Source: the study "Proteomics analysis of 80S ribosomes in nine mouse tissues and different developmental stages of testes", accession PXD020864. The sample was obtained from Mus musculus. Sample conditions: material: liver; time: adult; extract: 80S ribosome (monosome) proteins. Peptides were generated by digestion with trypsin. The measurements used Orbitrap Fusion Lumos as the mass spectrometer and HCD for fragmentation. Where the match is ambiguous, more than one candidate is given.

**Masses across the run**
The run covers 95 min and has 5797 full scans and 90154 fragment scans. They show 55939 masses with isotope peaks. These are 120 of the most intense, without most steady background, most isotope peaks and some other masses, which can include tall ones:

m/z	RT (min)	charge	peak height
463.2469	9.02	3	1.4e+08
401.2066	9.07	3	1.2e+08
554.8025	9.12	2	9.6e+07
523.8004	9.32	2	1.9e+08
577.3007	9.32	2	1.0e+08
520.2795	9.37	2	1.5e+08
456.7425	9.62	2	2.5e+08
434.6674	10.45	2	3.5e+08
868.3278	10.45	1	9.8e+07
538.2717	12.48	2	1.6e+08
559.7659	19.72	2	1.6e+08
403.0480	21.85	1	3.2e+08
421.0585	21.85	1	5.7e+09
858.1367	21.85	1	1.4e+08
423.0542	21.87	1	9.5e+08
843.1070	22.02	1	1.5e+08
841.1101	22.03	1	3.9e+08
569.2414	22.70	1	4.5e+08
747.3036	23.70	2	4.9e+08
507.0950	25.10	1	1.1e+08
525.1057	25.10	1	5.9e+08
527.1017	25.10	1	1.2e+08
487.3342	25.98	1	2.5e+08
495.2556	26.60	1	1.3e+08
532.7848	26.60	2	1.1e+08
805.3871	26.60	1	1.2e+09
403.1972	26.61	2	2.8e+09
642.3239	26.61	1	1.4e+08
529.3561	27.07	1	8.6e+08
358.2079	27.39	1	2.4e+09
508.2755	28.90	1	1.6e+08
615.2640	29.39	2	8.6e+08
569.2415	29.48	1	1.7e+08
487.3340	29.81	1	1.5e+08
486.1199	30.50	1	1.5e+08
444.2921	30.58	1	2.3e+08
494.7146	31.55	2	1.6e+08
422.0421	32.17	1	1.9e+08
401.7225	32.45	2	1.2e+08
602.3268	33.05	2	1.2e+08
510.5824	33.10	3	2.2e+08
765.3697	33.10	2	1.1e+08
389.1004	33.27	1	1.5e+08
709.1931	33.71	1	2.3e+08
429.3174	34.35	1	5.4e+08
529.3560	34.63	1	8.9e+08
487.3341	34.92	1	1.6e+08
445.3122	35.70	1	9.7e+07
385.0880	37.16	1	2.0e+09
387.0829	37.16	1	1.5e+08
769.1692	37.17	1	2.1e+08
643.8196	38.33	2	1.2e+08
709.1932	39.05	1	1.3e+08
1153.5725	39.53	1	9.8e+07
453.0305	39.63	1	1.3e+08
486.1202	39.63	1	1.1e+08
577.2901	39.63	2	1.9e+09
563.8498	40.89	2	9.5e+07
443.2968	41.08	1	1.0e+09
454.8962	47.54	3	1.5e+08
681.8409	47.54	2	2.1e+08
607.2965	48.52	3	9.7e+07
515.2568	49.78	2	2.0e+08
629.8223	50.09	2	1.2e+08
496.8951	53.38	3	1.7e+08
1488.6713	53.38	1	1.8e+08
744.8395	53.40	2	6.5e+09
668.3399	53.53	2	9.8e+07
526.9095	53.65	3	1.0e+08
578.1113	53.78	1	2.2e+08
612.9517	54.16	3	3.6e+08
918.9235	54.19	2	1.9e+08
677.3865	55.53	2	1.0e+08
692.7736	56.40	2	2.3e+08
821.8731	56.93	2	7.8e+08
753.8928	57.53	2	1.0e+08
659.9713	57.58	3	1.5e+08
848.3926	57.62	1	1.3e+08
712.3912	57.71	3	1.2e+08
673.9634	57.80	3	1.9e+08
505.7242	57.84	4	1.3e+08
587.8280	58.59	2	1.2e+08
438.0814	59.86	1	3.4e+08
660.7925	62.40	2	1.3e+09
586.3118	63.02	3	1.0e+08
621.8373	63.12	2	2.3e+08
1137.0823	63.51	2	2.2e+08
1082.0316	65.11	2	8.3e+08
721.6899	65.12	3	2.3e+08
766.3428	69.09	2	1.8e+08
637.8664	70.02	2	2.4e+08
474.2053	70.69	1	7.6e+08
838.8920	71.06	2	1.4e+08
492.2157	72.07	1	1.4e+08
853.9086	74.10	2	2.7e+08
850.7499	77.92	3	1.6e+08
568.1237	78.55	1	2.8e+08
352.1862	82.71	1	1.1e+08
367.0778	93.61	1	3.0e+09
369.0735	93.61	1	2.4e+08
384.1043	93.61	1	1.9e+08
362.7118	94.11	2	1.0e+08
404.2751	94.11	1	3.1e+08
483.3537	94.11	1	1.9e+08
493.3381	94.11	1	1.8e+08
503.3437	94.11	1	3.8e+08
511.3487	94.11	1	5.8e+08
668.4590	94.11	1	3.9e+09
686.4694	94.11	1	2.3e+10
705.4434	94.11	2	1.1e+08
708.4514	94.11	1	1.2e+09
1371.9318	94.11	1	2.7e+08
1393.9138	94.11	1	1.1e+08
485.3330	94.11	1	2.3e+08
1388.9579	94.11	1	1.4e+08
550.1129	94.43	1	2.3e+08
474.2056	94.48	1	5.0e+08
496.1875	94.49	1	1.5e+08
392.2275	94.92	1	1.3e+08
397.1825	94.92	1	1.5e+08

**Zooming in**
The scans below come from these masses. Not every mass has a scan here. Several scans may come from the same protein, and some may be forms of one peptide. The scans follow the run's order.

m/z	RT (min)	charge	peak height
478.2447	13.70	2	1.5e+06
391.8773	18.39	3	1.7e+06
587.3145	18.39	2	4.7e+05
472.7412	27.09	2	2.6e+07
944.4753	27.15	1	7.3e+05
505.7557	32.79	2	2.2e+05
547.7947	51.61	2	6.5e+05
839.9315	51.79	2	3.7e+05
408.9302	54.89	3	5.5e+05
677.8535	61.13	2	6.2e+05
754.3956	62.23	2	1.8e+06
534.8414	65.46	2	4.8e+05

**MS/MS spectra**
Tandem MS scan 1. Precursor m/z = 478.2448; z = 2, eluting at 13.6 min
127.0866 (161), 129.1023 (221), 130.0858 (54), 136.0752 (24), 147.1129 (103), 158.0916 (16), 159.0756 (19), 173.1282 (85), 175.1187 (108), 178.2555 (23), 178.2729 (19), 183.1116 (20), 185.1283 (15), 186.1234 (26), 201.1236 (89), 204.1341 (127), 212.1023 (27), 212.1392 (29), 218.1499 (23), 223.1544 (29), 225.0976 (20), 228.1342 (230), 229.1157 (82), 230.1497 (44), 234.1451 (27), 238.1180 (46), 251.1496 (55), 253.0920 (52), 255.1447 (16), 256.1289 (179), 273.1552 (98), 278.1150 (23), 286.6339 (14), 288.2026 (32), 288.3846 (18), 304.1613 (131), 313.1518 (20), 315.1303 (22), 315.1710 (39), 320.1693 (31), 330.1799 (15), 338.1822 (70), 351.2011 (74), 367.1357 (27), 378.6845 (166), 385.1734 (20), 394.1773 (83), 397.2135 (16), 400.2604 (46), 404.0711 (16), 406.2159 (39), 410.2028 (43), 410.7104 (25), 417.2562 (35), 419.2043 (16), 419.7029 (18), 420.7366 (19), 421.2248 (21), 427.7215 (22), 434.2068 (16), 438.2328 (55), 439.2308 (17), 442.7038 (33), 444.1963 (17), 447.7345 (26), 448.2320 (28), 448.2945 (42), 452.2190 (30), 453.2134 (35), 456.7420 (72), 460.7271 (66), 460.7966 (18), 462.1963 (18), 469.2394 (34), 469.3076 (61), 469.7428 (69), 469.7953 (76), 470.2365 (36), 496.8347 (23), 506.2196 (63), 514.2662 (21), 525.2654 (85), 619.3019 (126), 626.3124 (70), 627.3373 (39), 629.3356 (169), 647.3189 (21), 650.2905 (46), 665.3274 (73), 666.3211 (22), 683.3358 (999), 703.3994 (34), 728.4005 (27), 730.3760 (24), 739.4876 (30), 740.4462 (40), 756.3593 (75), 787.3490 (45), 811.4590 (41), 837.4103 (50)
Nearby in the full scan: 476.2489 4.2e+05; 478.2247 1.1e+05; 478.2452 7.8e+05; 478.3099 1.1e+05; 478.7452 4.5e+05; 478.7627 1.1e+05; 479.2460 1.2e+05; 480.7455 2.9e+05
Fragment ions:
ion	m/z
y1-18	129.1023
y1-17	130.0858
y1	147.1129
y2-18	186.1234
y2	204.1341
b2-18	255.1447
b2-17	256.1289
b2	273.1552
b3-17	313.1518
b3	330.1799
y3	351.2011
y8-17(2+)	419.2043
y8(2+)	427.7215
y4	438.2328
precursor-18(2+)	469.2394
y5	525.2654
y6	626.3124
y7-18	665.3274
y7	683.3358
y8-17	837.4103
Candidates:
* TK(carb)GTSSFGK (fairly high, 85%)
From: Large ribosomal subunit protein eL37 (Rpl37, Q9D823)

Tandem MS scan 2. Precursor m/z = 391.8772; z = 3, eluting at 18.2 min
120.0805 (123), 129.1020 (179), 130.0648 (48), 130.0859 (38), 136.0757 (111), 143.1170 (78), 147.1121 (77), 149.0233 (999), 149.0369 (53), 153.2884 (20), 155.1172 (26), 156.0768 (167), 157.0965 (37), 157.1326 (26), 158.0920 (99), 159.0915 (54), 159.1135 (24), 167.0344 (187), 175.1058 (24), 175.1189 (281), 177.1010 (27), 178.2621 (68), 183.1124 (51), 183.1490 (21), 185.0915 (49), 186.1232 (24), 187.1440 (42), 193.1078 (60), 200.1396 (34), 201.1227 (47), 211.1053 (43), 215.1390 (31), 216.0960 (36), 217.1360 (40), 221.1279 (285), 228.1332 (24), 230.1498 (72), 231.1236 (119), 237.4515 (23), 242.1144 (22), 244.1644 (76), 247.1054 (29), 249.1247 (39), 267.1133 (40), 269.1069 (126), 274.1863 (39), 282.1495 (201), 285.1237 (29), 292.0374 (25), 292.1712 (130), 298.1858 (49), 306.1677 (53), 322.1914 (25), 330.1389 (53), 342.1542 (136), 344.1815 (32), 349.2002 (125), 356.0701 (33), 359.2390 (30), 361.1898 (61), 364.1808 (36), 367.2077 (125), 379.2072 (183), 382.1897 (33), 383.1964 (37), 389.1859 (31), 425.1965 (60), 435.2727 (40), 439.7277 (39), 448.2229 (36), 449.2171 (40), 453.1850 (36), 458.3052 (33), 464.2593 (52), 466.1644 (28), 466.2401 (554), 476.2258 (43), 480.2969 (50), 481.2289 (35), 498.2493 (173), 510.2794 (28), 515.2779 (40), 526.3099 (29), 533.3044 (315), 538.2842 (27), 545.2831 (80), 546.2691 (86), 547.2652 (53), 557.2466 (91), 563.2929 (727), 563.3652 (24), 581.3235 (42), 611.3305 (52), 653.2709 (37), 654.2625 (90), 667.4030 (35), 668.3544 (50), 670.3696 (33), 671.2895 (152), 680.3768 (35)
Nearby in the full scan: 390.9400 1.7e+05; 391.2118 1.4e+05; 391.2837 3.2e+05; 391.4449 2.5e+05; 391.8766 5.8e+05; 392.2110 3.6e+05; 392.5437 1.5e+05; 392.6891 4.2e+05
Fragment ions:
ion	m/z
imm F	120.0805
y1-17	158.0920
y1	175.1189
b2	230.1498
int(PSG)	242.1144
y5(2+)	282.1495
b5(2+)	306.1677
y2	322.1914
b3-18	349.2002
b3	367.2077
y3	379.2072
int(HML)	382.1897
y4-17	449.2171
y4	466.2401
b4	498.2493
y5-18	545.2831
y5-17	546.2691
y5	563.2929
b5	611.3305
Candidates:
* TKHMLPSGFR (high, 99%)
From: Large ribosomal subunit protein eL32 (Rpl32, P62911)

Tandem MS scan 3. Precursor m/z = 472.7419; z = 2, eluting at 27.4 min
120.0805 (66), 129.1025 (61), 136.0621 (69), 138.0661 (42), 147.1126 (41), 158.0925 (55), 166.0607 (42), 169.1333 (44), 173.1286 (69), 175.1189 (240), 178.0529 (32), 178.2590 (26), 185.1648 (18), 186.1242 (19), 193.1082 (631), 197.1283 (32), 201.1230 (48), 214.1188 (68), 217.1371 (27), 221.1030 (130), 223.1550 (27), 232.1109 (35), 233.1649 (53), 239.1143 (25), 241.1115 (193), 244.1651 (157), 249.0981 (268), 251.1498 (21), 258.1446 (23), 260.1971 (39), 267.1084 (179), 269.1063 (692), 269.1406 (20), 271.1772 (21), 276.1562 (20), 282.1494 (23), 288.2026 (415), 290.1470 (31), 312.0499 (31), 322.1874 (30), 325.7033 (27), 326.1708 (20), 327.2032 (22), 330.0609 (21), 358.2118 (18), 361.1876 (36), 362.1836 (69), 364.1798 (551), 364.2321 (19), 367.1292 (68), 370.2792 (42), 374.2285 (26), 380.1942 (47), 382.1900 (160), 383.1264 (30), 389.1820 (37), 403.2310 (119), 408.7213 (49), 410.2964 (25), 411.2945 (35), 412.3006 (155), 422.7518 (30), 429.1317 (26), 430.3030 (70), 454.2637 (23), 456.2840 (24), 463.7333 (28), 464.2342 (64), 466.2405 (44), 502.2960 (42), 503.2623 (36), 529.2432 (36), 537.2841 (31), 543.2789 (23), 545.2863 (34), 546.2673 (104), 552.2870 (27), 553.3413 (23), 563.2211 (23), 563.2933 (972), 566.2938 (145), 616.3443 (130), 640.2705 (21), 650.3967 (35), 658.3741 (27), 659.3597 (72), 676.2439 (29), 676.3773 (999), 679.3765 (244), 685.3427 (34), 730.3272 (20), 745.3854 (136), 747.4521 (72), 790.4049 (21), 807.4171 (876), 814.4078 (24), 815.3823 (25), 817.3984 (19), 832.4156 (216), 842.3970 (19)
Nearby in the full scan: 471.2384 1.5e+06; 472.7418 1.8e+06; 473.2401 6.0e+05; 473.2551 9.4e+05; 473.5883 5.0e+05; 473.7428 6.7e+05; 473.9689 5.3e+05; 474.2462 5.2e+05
Against scan 2, this peptide measures about 229.14 Da lighter. Recurring here: scan 2's y1, y2, y4, y5 and y5(2+). Moved by the same mass: scan 2's b4 to 269.1063 (b2 here), b5 to 382.1900 (b3 here).
Fragment ions:
ion	m/z
imm F	120.0805
y1-17	158.0925
y1	175.1189
a2	241.1115
b2	269.1063
y5(2+)	282.1494
y2	322.1874
y3-17	362.1836
b3-18	364.1798
b3	382.1900
int(PSGF)	389.1820
precursor-18(2+)	463.7333
y4	466.2405
y5-18	545.2863
y5-17	546.2673
y5	563.2933
y6	676.3773
y7	807.4171
Candidates:
* HMLPSGFR (high, 99%)
From: Large ribosomal subunit protein eL32 (Rpl32, P62911)

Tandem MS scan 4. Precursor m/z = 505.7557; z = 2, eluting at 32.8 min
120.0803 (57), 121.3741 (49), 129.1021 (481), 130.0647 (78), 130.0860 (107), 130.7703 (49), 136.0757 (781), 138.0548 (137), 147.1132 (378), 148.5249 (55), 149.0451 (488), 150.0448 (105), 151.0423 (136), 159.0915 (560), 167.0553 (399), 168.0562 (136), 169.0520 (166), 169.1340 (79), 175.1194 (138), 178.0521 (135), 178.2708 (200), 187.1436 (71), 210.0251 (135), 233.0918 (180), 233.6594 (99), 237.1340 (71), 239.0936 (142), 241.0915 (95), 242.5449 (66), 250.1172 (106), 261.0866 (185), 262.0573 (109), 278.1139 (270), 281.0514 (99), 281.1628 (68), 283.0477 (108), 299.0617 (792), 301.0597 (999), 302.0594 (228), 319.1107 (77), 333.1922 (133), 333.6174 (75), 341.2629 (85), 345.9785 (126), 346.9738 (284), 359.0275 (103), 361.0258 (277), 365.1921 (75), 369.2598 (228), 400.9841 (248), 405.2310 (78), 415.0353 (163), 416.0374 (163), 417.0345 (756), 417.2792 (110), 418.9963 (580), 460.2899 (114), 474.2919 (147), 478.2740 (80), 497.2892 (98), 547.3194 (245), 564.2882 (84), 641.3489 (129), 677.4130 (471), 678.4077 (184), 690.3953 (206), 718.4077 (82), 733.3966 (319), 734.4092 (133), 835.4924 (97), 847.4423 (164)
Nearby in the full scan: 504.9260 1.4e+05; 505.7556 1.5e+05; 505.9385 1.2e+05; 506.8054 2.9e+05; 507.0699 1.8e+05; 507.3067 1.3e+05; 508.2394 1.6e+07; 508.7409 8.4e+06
Fragment ions:
ion	m/z
y1-18	129.1021
y1-17	130.0860
imm Y	136.0757
y1	147.1132
imm W	159.0915
a2	250.1172
b2-17	261.0866
b2	278.1139
y4	460.2899
y5	547.3194
y6	733.3966
y7	847.4423
Candidates:
* YNWSAK(carb)AK (fairly high, 90%)
From: Large ribosomal subunit protein eL37 (Rpl37, Q9D823)

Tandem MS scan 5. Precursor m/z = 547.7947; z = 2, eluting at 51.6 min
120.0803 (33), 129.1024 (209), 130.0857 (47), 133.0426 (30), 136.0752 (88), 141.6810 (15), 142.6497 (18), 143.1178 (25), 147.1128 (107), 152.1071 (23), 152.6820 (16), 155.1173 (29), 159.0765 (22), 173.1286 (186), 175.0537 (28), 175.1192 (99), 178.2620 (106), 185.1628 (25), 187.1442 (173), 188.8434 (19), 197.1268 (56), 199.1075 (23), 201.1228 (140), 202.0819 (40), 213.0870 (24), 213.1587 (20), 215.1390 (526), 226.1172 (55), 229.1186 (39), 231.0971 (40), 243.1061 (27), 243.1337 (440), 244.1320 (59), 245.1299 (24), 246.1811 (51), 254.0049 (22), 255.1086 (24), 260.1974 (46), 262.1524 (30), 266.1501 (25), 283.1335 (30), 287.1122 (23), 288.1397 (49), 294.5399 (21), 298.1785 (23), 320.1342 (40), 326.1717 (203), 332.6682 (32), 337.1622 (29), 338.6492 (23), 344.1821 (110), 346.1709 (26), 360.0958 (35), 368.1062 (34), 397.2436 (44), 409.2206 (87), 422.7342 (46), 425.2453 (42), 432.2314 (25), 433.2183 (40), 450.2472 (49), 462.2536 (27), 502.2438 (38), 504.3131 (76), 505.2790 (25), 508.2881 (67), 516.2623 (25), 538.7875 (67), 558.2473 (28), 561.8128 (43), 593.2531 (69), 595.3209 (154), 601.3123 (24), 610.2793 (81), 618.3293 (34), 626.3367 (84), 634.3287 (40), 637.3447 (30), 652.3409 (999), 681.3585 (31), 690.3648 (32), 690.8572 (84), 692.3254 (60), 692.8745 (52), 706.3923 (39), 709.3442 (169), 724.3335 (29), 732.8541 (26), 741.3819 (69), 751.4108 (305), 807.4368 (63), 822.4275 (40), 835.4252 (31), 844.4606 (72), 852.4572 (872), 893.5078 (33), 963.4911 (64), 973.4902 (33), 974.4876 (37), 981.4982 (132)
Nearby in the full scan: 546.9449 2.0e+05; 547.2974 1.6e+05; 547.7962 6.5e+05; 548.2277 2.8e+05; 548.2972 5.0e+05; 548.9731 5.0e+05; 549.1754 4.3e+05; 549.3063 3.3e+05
Fragment ions:
ion	m/z
imm F	120.0803
int(TV-28)	173.1286
y1	175.1192
int(TV)	201.1228
int(ET-18)	213.0870
a2	215.1390
int(ET)	231.0971
b2	243.1337
y2	262.1524
b3-18	326.1717
b3	344.1821
y3	409.2206
y4	508.2881
precursor-18(2+)	538.7875
y5	595.3209
y6-18	634.3287
y6	652.3409
y7	751.4108
y8-17	835.4252
y8	852.4572
y9-18	963.4911
y9	981.4982
Candidates:
* LETVGSVFSR (high, 99%)
From: Small ribosomal subunit protein mS23 (Mrps23, Q8VE22)

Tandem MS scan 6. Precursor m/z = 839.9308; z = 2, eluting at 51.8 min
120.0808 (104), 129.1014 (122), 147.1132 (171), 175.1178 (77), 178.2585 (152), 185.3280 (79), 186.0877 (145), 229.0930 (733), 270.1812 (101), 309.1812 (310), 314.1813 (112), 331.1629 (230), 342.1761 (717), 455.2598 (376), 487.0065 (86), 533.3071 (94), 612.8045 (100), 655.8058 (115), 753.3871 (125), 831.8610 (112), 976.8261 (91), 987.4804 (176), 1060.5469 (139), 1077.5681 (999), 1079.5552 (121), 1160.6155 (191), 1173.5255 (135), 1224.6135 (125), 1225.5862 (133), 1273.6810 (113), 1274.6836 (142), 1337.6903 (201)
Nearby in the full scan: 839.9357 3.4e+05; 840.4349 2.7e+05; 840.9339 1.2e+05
Fragment ions:
ion	m/z
y1-18	129.1014
y1	147.1132
b2	229.0930
a3	314.1813
b3	342.1761
b4	455.2598
y5	533.3071
y11(2+)	612.8045
y7	753.3871
y10-17	1060.5469
y10	1077.5681
y11	1224.6135
y12-64	1273.6810
y12-64 isotope	1274.6836
y12	1337.6903
Candidates:
* (carb)-GQILM(ox)PNIGYGSNKK (fairly high, 90%)
From: Large ribosomal subunit protein eL32 (Rpl32, P62911)

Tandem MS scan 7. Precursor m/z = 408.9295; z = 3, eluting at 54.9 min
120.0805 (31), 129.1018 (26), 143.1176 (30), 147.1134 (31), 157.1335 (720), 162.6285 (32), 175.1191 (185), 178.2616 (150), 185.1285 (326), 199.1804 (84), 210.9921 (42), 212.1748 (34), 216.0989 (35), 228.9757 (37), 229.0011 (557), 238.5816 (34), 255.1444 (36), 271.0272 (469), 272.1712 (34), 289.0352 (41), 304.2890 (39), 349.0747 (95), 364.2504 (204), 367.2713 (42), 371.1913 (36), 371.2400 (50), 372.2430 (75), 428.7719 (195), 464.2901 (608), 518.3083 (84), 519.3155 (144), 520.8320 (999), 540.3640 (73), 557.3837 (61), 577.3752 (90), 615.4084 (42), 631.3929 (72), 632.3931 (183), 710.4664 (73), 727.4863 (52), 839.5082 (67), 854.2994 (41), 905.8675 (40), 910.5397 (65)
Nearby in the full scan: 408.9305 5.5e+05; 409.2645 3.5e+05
Fragment ions:
ion	m/z
a2	157.1335
y1	175.1191
b2	185.1285
y6(2+)	364.2504
int(LAEG)	371.1913
y7(2+)	428.7719
y8(2+)	464.2901
y9(2+)	520.8320
y4-17	540.3640
y4	557.3837
y10(2+)	577.3752
y6-17	710.4664
y6	727.4863
y7-17	839.5082
y8-17	910.5397
Candidates:
* ALLAEGIILRR (high, 99%)
From: Small ribosomal subunit protein mS23 (Mrps23, Q8VE22)

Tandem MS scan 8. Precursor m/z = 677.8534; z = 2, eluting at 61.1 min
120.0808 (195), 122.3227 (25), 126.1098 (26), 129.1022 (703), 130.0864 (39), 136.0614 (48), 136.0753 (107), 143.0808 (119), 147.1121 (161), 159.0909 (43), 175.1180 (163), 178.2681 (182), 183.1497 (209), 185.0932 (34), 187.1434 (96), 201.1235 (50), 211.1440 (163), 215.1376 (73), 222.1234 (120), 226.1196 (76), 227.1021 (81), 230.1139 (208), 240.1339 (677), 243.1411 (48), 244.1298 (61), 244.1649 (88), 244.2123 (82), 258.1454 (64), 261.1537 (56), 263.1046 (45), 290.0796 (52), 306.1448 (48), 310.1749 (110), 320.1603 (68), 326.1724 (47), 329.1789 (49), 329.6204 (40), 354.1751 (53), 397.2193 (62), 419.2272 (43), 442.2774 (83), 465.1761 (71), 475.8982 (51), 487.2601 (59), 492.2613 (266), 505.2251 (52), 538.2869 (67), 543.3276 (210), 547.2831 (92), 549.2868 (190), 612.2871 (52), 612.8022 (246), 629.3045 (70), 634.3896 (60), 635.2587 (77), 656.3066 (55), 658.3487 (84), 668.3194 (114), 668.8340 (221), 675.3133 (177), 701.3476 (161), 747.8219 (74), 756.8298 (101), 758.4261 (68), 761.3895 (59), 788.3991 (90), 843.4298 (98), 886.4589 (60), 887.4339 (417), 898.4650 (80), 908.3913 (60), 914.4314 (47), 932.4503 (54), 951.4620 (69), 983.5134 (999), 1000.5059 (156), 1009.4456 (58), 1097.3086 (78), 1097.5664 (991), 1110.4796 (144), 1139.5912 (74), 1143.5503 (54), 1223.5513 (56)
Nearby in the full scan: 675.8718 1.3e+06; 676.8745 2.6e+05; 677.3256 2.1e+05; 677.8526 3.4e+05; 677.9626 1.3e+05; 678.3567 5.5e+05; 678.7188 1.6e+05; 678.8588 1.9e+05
Fragment ions:
ion	m/z
y1-18	129.1022
y1-17	130.0864
imm Y	136.0753
y1	147.1121
imm W	159.0909
b2-18	240.1339
b2	258.1454
y2	310.1749
int(WYD)	465.1761
y4	538.2869
y8(2+)	549.2868
int(PLWYD)	675.3133
y5	701.3476
int(PLWYDI)	788.3991
y6	887.4339
b7-18	914.4314
b7	932.4503
y7	1000.5059
y8	1097.5664
Candidates:
* EKPLWYDIYK (high, 99%)
From: Small ribosomal subunit protein mS23 (Mrps23, Q8VE22)

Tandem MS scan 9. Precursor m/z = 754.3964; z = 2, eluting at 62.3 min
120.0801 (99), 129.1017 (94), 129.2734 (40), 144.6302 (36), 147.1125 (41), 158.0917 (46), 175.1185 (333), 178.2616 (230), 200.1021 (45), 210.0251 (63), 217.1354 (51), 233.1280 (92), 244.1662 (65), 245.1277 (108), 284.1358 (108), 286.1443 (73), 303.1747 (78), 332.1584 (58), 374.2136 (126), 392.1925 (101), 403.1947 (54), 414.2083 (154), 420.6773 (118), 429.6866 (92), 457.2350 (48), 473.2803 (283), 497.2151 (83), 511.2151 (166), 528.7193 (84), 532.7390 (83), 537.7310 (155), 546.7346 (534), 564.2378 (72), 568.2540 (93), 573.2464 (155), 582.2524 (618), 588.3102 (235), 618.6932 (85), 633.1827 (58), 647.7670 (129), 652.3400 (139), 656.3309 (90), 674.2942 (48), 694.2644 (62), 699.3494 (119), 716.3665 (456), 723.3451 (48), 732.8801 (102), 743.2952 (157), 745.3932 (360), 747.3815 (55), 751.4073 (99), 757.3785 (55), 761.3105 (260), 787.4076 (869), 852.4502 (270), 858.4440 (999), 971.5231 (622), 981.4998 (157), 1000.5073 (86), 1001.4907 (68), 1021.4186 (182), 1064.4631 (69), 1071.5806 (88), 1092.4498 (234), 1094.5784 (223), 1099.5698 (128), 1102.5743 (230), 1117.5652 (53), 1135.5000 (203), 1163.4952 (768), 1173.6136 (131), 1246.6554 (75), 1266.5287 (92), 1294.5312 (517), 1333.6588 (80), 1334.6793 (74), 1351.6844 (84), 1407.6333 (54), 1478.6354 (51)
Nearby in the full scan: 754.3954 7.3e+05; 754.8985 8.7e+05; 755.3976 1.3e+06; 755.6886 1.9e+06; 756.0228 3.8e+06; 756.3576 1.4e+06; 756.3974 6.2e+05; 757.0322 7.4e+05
Compared with scan 5, the neutral mass is about 413.20 Da heavier. Shared peaks include that scan's y1, y6, y7, y8 and y9. Moved by the same mass: that scan's b2 to 656.3309 (b6 here), b3 to 757.3785 (b7 here).
Fragment ions:
ion	m/z
imm F	120.0801
y1-17	158.0917
y1	175.1185
y2-17	245.1277
y3-17	392.1925
b4	414.2083
b9(2+)	457.2350
y6	652.3400
b6	656.3309
precursor-18(2+)	745.3932
y7	751.4073
b7	757.3785
y8	852.4502
y9	981.4998
b10	1000.5073
a11	1071.5806
y10	1094.5784
b11	1099.5698
b12	1246.6554
b13	1333.6588
Candidates:
* (ac)-AGSRLETVGSVFSR (high, 99%)
From: Small ribosomal subunit protein mS23 (Mrps23, Q8VE22)

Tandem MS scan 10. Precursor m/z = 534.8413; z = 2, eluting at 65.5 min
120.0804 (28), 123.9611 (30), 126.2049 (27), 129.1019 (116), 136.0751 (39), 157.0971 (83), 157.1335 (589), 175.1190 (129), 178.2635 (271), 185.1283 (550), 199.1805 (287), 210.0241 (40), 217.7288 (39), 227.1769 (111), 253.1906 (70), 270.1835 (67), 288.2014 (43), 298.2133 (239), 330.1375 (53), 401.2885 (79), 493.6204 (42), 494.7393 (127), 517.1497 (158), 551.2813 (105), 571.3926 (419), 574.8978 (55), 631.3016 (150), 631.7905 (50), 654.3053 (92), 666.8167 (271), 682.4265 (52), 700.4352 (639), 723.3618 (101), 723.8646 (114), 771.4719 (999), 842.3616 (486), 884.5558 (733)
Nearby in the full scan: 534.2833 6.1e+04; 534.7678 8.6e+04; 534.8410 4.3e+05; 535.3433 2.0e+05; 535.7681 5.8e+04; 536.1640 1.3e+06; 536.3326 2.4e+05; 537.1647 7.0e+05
Relative to scan 7, this peptide measures about 156.10 Da lighter. Shared peaks include scan 7's b2 and y1. Shifted by that mass: scan 7's y4 to 401.2885 (y3 here), y6 to 571.3926 (y5 here).
Fragment ions:
ion	m/z
a2	157.1335
y1	175.1190
b2	185.1283
int(LL-28)	199.1805
int(LL)	227.1769
y2	288.2014
b3	298.2133
y3	401.2885
y5	571.3926
y6-18	682.4265
y6	700.4352
y7	771.4719
y8	884.5558
Candidates:
* ALLAEGIILR (high, 99%)
From: Small ribosomal subunit protein mS23 (Mrps23, Q8VE22)

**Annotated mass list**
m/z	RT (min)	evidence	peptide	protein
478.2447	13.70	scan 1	TK(carb)GTSSFGK	Rpl37
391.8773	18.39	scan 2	TKHMLPSGFR	Rpl32
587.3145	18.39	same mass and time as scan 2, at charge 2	TKHMLPSGFR	Rpl32
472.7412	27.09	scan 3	HMLPSGFR	Rpl32
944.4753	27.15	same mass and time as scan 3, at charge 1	HMLPSGFR	Rpl32
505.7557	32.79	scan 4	YNWSAK(carb)AK	Rpl37
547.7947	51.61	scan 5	LETVGSVFSR	Mrps23
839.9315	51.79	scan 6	(carb)-GQILM(ox)PNIGYGSNKK	Rpl32
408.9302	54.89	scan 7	ALLAEGIILRR	Mrps23
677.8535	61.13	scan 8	EKPLWYDIYK	Mrps23
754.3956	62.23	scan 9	(ac)-AGSRLETVGSVFSR	Mrps23
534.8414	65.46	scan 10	ALLAEGIILR	Mrps23

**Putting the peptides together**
- Scans 1 and 4: 2 peptides of Large ribosomal subunit protein eL37 (Rpl37, Q9D823). These scans cover residues 2-10 and 47-54 of its 97 residues.
- Scans 2, 3 and 6: 3 peptides of Large ribosomal subunit protein eL32 (Rpl32, P62911). These scans cover residues 51-75 of its 135 residues.
- Scans 5, 7, 8, 9 and 10: 5 peptides of Small ribosomal subunit protein mS23 (Mrps23, Q8VE22). These scans cover residues 2-15, 27-36 and 124-134 of its 177 residues.